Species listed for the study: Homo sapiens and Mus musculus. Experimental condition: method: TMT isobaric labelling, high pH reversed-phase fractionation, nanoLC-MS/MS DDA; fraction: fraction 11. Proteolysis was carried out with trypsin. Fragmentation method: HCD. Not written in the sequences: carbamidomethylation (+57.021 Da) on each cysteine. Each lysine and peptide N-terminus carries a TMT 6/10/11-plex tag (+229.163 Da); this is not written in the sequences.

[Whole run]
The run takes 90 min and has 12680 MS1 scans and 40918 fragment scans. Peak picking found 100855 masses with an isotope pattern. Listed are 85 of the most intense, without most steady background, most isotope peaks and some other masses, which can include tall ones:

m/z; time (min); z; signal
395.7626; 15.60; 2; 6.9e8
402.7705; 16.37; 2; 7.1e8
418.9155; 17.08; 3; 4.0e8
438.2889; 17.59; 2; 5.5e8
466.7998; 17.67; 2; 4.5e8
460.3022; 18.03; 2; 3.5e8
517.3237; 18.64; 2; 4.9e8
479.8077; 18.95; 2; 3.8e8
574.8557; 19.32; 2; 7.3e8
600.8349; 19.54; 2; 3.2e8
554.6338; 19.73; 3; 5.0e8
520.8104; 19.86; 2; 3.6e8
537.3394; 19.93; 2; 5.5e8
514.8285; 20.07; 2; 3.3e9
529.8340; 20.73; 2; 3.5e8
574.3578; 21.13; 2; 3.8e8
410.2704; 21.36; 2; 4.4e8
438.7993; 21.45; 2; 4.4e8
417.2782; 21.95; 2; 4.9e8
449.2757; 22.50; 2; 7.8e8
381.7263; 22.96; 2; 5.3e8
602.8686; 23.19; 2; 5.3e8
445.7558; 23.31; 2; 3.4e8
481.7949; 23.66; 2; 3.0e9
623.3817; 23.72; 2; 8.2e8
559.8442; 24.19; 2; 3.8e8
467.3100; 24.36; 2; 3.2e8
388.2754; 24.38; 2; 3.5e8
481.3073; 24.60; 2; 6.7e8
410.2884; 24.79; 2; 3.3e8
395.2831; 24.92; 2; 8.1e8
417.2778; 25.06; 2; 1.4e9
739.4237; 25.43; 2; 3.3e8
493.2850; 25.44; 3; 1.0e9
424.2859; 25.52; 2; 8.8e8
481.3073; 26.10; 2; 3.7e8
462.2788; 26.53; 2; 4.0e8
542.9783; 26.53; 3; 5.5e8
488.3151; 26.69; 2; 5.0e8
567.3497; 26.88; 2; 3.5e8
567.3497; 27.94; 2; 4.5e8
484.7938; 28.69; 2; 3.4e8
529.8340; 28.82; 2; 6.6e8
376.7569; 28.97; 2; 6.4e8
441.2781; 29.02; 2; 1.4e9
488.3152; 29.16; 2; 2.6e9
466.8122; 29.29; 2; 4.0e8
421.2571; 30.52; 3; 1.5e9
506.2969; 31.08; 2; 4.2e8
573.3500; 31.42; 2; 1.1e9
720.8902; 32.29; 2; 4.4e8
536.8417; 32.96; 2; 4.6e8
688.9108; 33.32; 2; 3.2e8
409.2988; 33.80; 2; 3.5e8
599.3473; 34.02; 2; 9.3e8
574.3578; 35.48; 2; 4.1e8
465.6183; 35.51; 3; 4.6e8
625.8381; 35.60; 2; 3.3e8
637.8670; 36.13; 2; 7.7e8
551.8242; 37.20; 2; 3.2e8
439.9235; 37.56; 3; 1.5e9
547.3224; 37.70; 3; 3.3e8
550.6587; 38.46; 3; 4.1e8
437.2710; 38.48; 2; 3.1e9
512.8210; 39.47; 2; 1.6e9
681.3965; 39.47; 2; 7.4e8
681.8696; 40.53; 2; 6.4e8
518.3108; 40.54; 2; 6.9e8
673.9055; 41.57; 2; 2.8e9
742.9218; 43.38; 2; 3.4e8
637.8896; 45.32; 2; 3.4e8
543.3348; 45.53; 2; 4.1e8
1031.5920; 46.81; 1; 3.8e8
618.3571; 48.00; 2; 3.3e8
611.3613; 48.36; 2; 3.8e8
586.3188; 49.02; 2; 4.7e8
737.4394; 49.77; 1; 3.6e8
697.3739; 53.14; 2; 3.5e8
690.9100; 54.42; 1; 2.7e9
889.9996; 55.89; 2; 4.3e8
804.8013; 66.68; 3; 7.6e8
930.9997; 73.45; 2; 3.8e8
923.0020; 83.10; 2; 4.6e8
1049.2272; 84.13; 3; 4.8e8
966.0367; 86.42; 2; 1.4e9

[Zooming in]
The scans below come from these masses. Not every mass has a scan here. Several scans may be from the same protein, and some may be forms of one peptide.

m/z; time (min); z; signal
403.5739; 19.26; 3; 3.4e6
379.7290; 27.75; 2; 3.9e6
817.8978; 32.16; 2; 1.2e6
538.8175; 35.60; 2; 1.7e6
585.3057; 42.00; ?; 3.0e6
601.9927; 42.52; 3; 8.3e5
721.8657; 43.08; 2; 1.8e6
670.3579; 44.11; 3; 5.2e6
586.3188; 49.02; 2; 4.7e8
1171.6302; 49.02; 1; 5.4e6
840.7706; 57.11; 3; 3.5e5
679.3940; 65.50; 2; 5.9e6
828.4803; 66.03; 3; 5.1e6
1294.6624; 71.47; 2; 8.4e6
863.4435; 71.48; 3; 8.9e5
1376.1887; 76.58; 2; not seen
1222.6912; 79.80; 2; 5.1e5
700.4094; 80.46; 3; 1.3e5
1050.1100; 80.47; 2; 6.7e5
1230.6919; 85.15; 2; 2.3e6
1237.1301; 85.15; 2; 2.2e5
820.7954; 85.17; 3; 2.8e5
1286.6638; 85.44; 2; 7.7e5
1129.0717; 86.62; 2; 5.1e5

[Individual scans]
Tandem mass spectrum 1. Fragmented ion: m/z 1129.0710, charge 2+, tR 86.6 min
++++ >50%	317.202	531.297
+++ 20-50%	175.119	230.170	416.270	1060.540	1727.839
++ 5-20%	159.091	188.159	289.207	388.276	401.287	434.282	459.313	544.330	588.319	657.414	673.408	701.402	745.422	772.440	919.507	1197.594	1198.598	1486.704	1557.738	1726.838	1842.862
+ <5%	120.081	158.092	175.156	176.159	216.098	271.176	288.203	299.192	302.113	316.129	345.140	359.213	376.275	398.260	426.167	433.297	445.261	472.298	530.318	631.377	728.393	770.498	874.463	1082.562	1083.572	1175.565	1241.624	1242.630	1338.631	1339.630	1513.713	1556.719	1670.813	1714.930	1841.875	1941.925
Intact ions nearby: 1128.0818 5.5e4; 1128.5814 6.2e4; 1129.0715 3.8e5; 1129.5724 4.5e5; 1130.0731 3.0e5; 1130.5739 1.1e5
Proposed peptides:
* SVN(deam)GLAFYDWENTELIR	99%
From: Coatomer subunit beta' (Copb2, O55029)
Peak identities:
120.081,imm F
158.092,y1-NH3
159.091,imm W
175.119,y1
216.098,internal NT
230.170,whole tag
271.176,y2-NH3
288.203,y2
289.207,a1
302.113,internal DW
316.129,internal WE
317.202,b1
345.140,internal ENT
388.276,a2
398.260,b2-H2O
401.287,y3
416.270,b2
426.167,internal FYD
531.297,b3
588.319,b4
631.377,y5
673.408,a5
701.402,b5
728.393,y6-NH3
745.422,y6
772.440,b6
874.463,y7
919.507,b7
1060.540,y8
1082.562,b8
1083.572,b8 isotope
1175.565,y9
1197.594,b9
1198.598,b9 isotope
1338.631,y10
1339.630,y10 isotope
1726.838,y14
1841.875,y15

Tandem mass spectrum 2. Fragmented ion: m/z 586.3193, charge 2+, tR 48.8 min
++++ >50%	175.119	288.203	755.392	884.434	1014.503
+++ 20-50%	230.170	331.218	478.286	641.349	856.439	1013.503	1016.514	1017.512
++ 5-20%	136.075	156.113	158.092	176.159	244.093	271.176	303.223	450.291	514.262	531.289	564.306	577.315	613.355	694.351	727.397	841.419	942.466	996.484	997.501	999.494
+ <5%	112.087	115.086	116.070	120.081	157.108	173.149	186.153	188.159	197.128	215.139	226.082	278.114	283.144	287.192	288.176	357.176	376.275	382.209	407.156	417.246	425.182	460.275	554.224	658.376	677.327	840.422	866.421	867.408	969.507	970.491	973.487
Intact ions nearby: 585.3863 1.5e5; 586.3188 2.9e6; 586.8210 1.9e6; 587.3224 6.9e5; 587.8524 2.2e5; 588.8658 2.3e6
Proposed peptides:
* TFYNELR	99%
From: Actin, cytoplasmic 1 (Actb, P60710) (or a close relative)
Peak identities:
112.087,imm R-NH3
120.081,imm F
136.075,imm Y
157.108,y1-H2O
158.092,y1-NH3
175.119,y1
226.082,internal NE-H2O
230.170,whole tag
244.093,internal NE
271.176,y2-NH3
278.114,internal YN
288.203,y2
303.223,a1
331.218,b1
357.176,internal NEL
407.156,internal YNE
417.246,y3
425.182,internal FYN
450.291,a2
460.275,b2-H2O
478.286,b2
514.262,y4-NH3
531.289,y4
554.224,internal FYNE
577.315,parent-H2O^2+
613.355,a3
641.349,b3
677.327,y5-NH3
694.351,y5
727.397,a4
755.392,b4
841.419,y6
856.439,a5
866.421,b5-H2O
867.408,b5-NH3
884.434,b5

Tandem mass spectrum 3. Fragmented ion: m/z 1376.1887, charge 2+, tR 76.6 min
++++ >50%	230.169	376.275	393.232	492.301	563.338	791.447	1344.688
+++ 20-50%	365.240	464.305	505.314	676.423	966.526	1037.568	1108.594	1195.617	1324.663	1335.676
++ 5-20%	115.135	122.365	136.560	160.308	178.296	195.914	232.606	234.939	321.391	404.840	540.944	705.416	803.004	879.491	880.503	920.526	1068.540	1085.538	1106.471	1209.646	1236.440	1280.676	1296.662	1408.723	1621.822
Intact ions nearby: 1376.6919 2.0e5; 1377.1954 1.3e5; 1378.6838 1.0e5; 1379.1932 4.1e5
Proposed peptides:
* YVALDFEQEM(ox)ATAASSSSLEK	99%
From: Actin, cytoplasmic 1 (Actb, P60710) (or a close relative)
Peak identities:
230.169,whole tag
365.240,a1
376.275,y1
393.232,b1
464.305,a2
492.301,b2
505.314,y2
563.338,b3
676.423,b4
791.447,b5
879.491,y6
966.526,y7
1037.568,y8
1108.594,y9
1195.617,b8
1209.646,y10
1280.676,y11
1296.662,a9
1324.663,b9

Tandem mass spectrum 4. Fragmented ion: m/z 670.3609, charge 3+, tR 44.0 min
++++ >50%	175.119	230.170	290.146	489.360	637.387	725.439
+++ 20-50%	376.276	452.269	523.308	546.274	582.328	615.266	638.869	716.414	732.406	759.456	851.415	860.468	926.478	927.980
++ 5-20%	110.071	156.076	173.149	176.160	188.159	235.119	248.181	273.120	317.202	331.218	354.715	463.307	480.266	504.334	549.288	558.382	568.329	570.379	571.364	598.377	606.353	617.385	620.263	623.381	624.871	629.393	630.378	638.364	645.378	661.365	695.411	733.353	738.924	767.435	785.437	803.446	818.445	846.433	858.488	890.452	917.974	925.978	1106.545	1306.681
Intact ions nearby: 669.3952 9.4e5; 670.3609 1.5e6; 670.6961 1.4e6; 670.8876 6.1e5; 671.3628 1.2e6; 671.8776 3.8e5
Proposed peptides:
* SGGDKPYLISGADDR	99%
From: Coatomer subunit beta' (Copb2, O55029)
Peak identities:
175.119,y1
230.170,whole tag
273.120,y2-NH3
290.146,y2
317.202,b1
452.269,b5^2+
546.274,b4
582.328,b7^2+
620.263,y6
638.869,b8^2+
695.411,b9^2+
732.406,y11^2+
733.353,y7
738.924,b10^2+
767.435,b11^2+
846.433,y8
860.468,b13^2+
917.974,b14^2+
1106.545,y10

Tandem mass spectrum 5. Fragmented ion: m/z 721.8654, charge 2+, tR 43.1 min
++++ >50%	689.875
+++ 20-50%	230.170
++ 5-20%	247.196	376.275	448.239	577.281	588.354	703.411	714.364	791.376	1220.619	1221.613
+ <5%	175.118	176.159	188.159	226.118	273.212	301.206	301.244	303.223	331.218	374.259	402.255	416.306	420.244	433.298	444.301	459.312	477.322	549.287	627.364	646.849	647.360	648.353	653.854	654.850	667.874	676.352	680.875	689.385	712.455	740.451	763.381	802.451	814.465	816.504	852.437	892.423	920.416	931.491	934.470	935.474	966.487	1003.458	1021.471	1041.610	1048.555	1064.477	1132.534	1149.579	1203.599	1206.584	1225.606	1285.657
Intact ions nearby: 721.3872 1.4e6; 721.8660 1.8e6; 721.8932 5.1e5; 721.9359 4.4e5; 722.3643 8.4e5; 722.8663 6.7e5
Proposed peptides: no confident match

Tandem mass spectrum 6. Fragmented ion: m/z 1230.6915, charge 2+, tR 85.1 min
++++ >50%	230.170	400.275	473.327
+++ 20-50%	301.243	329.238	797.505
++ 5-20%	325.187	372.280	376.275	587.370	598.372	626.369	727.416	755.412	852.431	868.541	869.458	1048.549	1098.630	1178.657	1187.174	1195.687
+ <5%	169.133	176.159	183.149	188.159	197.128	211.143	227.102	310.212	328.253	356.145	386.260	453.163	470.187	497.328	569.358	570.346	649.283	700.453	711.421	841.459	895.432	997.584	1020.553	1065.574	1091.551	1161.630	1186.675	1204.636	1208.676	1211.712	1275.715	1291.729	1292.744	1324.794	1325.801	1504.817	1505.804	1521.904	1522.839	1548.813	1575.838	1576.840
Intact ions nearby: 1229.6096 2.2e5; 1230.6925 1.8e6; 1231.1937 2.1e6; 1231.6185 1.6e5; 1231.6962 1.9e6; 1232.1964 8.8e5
Proposed peptides:
* VAPEEHPM(ox)LLTEAPLNPK	90%
From: a variant or close relative of Actin, cytoplasmic 1 (Actb, P60710)
Peak identities:
183.149,internal PL-CO
211.143,internal PL
227.102,internal PE
230.170,whole tag
301.243,a1
325.187,internal PLN
329.238,b1
356.145,internal PEE
372.280,a2
376.275,y1
400.275,b2
473.327,y2
497.328,b3
569.358,y3-H2O
570.346,y3-NH3
587.370,y3
598.372,a4
626.369,b4
700.453,y4
727.416,y11-H2O^2+
755.412,b5
797.505,y5
868.541,y6
997.584,y7
1098.630,y8
1211.712,y9
1324.794,y10
1325.801,y10 isotope

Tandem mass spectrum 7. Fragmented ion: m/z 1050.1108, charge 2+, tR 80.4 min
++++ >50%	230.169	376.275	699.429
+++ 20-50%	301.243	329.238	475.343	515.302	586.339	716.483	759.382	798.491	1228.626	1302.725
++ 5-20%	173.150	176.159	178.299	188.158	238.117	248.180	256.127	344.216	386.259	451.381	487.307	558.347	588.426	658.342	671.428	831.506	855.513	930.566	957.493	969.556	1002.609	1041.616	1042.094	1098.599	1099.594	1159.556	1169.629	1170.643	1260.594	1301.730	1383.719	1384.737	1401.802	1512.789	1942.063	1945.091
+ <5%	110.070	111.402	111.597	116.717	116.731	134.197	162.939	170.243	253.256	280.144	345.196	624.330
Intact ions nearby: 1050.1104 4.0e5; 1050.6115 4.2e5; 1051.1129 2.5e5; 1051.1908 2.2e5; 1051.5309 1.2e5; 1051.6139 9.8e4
Proposed peptides:
* VGEALVGNEAVDQLVK	99%
From: Signal recognition particle receptor subunit alpha (Srpra, Q9DBG7)
Peak identities:
230.169,whole tag
301.243,a1
329.238,b1
376.275,y1
386.259,b2
475.343,y2
487.307,a3
515.302,b3
558.347,a4
586.339,b4
588.426,y3
671.428,a5
699.429,b5
716.483,y4
798.491,b6
831.506,y5
855.513,b7
969.556,b8
1098.599,b9
1099.594,b9 isotope
1169.629,b10
1301.730,y10
1383.719,b12

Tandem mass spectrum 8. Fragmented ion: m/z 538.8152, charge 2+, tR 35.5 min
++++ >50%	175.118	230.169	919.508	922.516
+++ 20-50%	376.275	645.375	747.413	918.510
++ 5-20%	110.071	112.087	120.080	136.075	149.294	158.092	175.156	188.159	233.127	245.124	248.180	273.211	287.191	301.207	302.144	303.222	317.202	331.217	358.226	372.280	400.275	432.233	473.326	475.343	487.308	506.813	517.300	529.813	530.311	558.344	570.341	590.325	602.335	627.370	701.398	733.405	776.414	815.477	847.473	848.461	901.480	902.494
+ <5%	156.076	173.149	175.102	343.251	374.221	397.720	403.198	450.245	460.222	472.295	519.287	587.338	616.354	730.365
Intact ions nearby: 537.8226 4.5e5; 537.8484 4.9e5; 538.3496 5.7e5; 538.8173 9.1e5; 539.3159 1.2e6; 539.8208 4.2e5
Proposed peptides:
* GSLASLGSR	90%
From: Potassium/sodium hyperpolarization-activated cyclic nucleotide-gated channel 4 (Hcn4, O70507)
Peak identities:
112.087,imm R-NH3
158.092,y1-NH3
175.118,y1
230.169,whole tag
245.124,y2-NH3
287.191,b1
302.144,y3-NH3
374.221,b2
487.308,b3
519.287,y5
529.813,parent-H2O^2+
530.311,parent-H2O^2+ isotope
558.344,b4
590.325,y6
627.370,b5-H2O
645.375,b5
815.477,b7

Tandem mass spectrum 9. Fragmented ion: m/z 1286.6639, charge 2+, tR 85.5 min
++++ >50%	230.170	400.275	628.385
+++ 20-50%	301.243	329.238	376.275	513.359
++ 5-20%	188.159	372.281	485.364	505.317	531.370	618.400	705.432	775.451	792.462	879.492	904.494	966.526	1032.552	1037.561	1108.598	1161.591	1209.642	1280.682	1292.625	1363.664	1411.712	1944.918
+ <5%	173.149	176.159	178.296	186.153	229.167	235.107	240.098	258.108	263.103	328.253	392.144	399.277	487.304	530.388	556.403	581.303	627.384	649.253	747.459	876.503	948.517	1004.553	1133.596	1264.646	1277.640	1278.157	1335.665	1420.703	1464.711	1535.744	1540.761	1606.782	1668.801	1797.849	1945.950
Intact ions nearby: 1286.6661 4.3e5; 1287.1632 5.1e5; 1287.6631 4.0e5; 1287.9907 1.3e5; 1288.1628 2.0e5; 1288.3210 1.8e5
Compared with scan 3, this peptide measures about 179.05 Da lighter. The peaks in common include that scan's y1, y2, y6, y7, y8, y9, y10 and y11.
Proposed peptides:
* VALDFEQEMATAASSSSLEK	99%
From: Actin, cytoplasmic 1 (Actb, P60710) (or a close relative)
Peak identities:
230.170,whole tag
235.107,internal DF-CO
240.098,internal EQ-H2O
258.108,internal EQ
263.103,internal DF
301.243,a1
329.238,b1
372.281,a2
376.275,y1
392.144,internal DFE
400.275,b2
485.364,a3
487.304,y2-H2O
505.317,y2
513.359,b3
618.400,y3
628.385,b4
705.432,y4
747.459,a5
775.451,b5
792.462,y5
876.503,a6
879.492,y6
904.494,b6
948.517,y7-H2O
966.526,y7
1004.553,a7
1032.552,b7
1037.561,y8
1108.598,y9
1133.596,a8
1161.591,b8
1209.642,y10
1277.640,parent-H2O^2+
1278.157,parent-NH3^2+
1280.682,y11
1292.625,b9
1335.665,a10
1363.664,b10
1411.712,y12
1464.711,b11
1535.744,b12
1540.761,y13
1606.782,b13
1668.801,y14
1797.849,y15
1944.918,y16

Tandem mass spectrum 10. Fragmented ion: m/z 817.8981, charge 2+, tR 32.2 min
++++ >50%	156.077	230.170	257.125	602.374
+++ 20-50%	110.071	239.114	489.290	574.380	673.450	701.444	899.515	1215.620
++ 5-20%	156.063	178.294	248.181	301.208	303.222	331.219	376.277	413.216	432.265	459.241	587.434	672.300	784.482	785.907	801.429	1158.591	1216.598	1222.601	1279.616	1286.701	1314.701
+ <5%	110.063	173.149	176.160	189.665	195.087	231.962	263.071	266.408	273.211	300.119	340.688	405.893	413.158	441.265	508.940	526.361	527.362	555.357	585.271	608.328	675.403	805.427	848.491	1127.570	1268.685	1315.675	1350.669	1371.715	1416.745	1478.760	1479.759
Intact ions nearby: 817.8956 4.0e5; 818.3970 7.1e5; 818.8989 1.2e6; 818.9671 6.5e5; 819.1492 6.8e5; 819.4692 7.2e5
Proposed peptides:
* TTGIVM(ox)DSGDGVTH	99%
From: Actin, cytoplasmic 1 (Actb, P60710) (or a close relative)
Peak identities:
110.071,imm H
156.077,y1
230.170,whole tag
239.114,y2-H2O
257.125,y2
263.071,internal M(ox)D
303.222,a1
331.219,b1
413.216,y4
432.265,b2
489.290,b3
574.380,a4
585.271,y6
602.374,b4
672.300,y7
673.450,a5
701.444,b5
784.482,b6-CH4SO
785.907,parent-CH4SO^2+
848.491,b6
899.515,b7-CH4SO
1158.591,b10-CH4SO
1215.620,b11-CH4SO
1222.601,b10
1279.616,b11

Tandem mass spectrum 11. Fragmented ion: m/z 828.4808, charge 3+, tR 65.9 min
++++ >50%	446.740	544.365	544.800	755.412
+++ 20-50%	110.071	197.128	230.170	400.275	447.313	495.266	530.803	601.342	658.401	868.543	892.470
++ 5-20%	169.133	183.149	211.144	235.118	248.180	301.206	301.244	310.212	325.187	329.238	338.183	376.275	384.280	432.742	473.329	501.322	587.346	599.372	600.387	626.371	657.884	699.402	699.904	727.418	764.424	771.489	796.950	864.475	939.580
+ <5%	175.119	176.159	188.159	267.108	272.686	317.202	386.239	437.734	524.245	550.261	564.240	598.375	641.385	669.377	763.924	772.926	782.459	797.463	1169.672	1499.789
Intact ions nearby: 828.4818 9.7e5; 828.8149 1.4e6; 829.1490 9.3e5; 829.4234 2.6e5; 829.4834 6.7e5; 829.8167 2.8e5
Proposed peptides:
* VAPEEHPVLLTEAPLNPKA	99%
From: Actin, cytoplasmic 1 (Actb, P60710) (or a close relative)
Peak identities:
110.071,imm H
169.133,internal PV-CO
183.149,internal PL-CO
197.128,internal PV
211.144,internal PL
230.170,whole tag
235.118,internal HP
267.108,internal EH
272.686,y3^2+
301.244,a1
310.212,internal PVL
325.187,internal PLN
329.238,b1
400.275,b2
437.734,b6-H2O^2+
446.740,b6^2+
447.313,y2
495.266,b7^2+
544.365,y3
544.800,b8^2+
598.375,a4
601.342,b9^2+
626.371,b4
641.385,y4-NH3
657.884,b10^2+
658.401,y4
699.402,b11-H2O^2+
699.904,b11-H2O^2+ isotope
727.418,a5
755.412,b5
763.924,b12-H2O^2+
764.424,b12-H2O^2+ isotope
771.489,y5
772.926,b12^2+
864.475,a6
868.543,y6
892.470,b6
939.580,y7
1169.672,y9

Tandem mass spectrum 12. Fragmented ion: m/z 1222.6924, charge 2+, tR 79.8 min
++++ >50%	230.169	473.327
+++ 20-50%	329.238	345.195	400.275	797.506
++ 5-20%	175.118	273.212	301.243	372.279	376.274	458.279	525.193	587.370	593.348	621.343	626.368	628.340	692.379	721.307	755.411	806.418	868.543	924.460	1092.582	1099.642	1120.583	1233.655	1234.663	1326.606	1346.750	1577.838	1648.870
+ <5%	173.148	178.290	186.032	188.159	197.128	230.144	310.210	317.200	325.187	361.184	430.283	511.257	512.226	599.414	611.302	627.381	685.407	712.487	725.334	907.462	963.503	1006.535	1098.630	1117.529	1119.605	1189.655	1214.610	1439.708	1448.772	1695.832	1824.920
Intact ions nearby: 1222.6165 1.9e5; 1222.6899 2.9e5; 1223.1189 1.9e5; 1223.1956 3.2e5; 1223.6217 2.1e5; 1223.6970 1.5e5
Against scan 6, this peptide measures about 16.00 Da lighter. Shared peaks include scan 6's b4, b5, y1, y2, y3, y5, y6 and y8.
Proposed peptides:
* VAPEEHPMLLTEAPLNPK	90%
From: a variant or close relative of Actin, cytoplasmic 1 (Actb, P60710)
Peak identities:
230.169,whole tag
301.243,a1
325.187,internal PLN
329.238,b1
372.279,a2
376.274,y1
400.275,b2
473.327,y2
587.370,y3
626.368,b4
755.411,b5
797.506,y5
868.543,y6
1098.630,y8
1099.642,y8 isotope
1233.655,b9
1234.663,b9 isotope
Apparently also in the isolation window: DLYANTVLSGGTTMYPGIADR (2+), giving y1 175.118, y3 361.184, b2 458.279, b3 621.343, y6 628.340, b4 692.379, b5 806.418, b7 1006.535

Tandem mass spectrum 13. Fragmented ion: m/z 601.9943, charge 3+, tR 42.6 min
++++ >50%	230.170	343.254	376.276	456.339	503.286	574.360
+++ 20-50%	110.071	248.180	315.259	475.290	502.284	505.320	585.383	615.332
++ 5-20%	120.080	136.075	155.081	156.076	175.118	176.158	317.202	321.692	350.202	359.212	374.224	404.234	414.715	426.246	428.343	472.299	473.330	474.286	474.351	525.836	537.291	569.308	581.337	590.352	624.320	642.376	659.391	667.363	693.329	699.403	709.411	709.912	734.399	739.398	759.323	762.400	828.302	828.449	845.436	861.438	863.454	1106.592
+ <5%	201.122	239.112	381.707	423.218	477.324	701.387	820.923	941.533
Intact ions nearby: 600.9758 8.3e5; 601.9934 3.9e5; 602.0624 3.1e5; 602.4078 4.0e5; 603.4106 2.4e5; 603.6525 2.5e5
Proposed peptides:
* SSPNFTLEGHEK	99%
From: Coatomer subunit beta' (Copb2, O55029)
Peak identities:
110.071,imm H
120.080,imm F
230.170,whole tag
317.202,b1
321.692,y3^2+
350.202,y4^2+
376.276,y1
404.234,b2
505.320,y2
615.332,b4
642.376,y3
699.403,y4
762.400,b5
828.449,y5
845.436,b6-H2O
863.454,b6
941.533,y6

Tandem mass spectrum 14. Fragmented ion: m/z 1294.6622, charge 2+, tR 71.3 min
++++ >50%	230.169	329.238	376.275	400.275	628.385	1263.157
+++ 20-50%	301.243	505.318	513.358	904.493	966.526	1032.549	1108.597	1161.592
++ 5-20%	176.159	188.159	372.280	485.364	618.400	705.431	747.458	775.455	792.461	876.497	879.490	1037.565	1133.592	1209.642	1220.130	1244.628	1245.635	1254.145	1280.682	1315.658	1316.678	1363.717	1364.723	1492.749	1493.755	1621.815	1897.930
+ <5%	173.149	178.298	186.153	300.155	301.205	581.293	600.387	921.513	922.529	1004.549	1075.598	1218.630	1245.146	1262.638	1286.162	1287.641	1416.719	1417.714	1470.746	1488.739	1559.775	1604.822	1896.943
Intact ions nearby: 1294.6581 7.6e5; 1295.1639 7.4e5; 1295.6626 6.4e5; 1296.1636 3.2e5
Against scan 9, this peptide measures about 16.00 Da heavier. The peaks in common include scan 9's y4, y5, y6, y7, y8, y9, y10 and y11.
Proposed peptides:
* VALDFEQEM(ox)ATAASSSSLEK	99%
From: Actin, cytoplasmic 1 (Actb, P60710) (or a close relative)
Peak identities:
230.169,whole tag
300.155,internal ALD
301.243,a1
329.238,b1
372.280,a2
376.275,y1
400.275,b2
485.364,a3
505.318,y2
513.358,b3
600.387,y3-H2O
618.400,y3
628.385,b4
705.431,y4
747.458,a5
775.455,b5
792.461,y5
876.497,a6
879.490,y6
904.493,b6
966.526,y7
1032.549,b7
1037.565,y8
1108.597,y9
1133.592,a8
1161.592,b8
1209.642,y10
1244.628,b9-CH4SO
1245.635,b9-CH4SO isotope
1280.682,y11
1315.658,b10-CH4SO
1363.717,y12-CH4SO
1364.723,y12-CH4SO isotope
1416.719,b11-CH4SO
1417.714,b11-CH4SO isotope

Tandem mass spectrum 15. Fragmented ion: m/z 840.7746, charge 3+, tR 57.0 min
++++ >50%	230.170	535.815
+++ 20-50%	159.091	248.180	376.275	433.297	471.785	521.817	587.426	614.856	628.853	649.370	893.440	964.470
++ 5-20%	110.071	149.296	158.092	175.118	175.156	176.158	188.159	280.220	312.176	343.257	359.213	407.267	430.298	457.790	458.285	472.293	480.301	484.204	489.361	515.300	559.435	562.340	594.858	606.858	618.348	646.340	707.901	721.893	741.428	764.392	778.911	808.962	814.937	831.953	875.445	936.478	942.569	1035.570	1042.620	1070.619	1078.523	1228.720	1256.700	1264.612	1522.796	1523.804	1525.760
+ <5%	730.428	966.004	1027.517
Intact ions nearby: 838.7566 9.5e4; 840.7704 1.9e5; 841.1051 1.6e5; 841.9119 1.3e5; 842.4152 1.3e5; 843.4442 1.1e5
Proposed peptides:
* KPEEQWWNAEDSEGK	99%
From: Adapter molecule crk (Crk, Q64010)
Peak identities:
159.091,imm W
230.170,whole tag
376.275,y1
407.267,b3^2+
433.297,y2
471.785,b4^2+
484.204,internal PEEQ
535.815,b5^2+
559.435,a1
562.340,y3
587.426,b1
628.853,b6^2+
649.370,y4
721.893,b7^2+
764.392,y5
778.911,b8^2+
893.440,y6
936.478,b11^2+
942.569,b4
964.470,y7
1042.620,a5
1070.619,b5
1078.523,y8
1256.700,b6
1264.612,y9

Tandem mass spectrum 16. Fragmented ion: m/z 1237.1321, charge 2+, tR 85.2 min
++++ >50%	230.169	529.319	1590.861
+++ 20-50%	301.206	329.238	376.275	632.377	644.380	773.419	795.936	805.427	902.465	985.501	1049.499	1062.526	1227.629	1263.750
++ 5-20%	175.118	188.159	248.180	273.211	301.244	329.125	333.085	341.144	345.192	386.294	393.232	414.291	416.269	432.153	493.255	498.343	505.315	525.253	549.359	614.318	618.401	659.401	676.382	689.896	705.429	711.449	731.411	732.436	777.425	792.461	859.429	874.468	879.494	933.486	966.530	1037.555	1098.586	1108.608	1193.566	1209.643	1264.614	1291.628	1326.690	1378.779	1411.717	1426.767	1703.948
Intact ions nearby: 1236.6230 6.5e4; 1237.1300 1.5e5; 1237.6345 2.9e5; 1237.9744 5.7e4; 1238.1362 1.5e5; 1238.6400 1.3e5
Against scan 9, this peptide measures about 99.06 Da lighter. Recurring here: scan 9's y4, y5, y6, y7, y8, y9, y10 and y12. Shifted by that mass: scan 9's b2 to 301.206 (b1 here), b3 to 414.291 (b2 here), b4 to 529.319 (b3 here), b5 to 676.382 (b4 here), b6 to 805.427 (b5 here).
Proposed peptides:
* ALDFEQEMATAASSSSLEK	99%
From: Actin, cytoplasmic 1 (Actb, P60710) (or a close relative)
Peak identities:
230.169,whole tag
273.211,a1
301.206,b1
376.275,y1
386.294,a2
414.291,b2
505.315,y2
529.319,b3
618.401,y3
676.382,b4
705.429,y4
792.461,y5
805.427,b5
879.494,y6
933.486,b6
966.530,y7
1037.555,y8
1062.526,b7
1108.608,y9
1193.566,b8
1209.643,y10
1264.614,b9
1411.717,y12

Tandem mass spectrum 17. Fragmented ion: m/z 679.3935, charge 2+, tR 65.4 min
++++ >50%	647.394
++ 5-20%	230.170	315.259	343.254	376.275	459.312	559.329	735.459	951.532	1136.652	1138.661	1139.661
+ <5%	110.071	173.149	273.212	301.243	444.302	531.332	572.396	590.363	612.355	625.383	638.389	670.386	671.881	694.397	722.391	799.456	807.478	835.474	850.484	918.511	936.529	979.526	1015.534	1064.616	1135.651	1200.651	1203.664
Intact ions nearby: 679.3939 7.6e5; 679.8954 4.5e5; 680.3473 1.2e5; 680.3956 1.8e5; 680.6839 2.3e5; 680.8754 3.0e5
Proposed peptides:
* LTDYLM(ox)K	99%
From: Actin, cytoplasmic 1 (Actb, P60710) (or a close relative)
Peak identities:
230.170,whole tag
315.259,a1
343.254,b1
376.275,y1
444.302,b2
459.312,y2-CH4SO
531.332,a3
559.329,b3
572.396,y3-CH4SO
647.394,parent-CH4SO^2+
670.386,parent-H2O^2+
694.397,a4
722.391,b4
735.459,y4-CH4SO
799.456,y4
807.478,a5
835.474,b5
850.484,y5-CH4SO
918.511,b6-CH4SO
951.532,y6-CH4SO
1015.534,y6

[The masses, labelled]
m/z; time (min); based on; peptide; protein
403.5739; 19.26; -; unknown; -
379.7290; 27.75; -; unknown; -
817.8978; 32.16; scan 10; TTGIVM(ox)DSGDGVTH; Actb (or a close relative)
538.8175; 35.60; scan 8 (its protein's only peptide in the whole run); GSLASLGSR; Hcn4 (rests on one peptide)
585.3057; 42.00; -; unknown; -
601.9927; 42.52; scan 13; SSPNFTLEGHEK; Copb2
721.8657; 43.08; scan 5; unknown; -
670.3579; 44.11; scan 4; SGGDKPYLISGADDR; Copb2
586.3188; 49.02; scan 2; TFYNELR; Actb (or a close relative)
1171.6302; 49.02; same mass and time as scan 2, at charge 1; TFYNELR; Actb (or a close relative)
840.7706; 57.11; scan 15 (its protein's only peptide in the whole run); KPEEQWWNAEDSEGK; Crk (rests on one peptide)
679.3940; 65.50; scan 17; LTDYLM(ox)K; Actb (or a close relative)
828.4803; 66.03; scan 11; VAPEEHPVLLTEAPLNPKA; Actb (or a close relative)
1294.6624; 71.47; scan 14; VALDFEQEM(ox)ATAASSSSLEK; Actb (or a close relative)
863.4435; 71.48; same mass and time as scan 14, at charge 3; VALDFEQEM(ox)ATAASSSSLEK; Actb (or a close relative)
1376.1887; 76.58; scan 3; YVALDFEQEM(ox)ATAASSSSLEK; Actb (or a close relative)
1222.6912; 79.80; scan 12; VAPEEHPMLLTEAPLNPK; a variant or close relative of Actb
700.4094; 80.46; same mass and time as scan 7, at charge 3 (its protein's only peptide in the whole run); VGEALVGNEAVDQLVK; Srpra (rests on one peptide)
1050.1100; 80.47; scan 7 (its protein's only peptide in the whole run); VGEALVGNEAVDQLVK; Srpra (rests on one peptide)
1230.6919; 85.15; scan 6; VAPEEHPM(ox)LLTEAPLNPK; a variant or close relative of Actb
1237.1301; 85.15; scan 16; ALDFEQEMATAASSSSLEK; Actb (or a close relative)
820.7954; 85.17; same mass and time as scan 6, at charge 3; VAPEEHPM(ox)LLTEAPLNPK; a variant or close relative of Actb
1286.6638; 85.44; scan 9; VALDFEQEMATAASSSSLEK; Actb (or a close relative)
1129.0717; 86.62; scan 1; SVN(deam)GLAFYDWENTELIR; Copb2

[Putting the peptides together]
- Scans 1, 4 and 13: 3 peptides of Coatomer subunit beta' (Copb2, O55029). These scans cover residues 175-186, 195-209 and 443-459 of its 905 residues.
- Scans 2, 3, 6, 9, 10, 11, 12, 14, 16 and 17: 8 peptides of Actin, cytoplasmic 1 (Actb, P60710) or of its close relatives.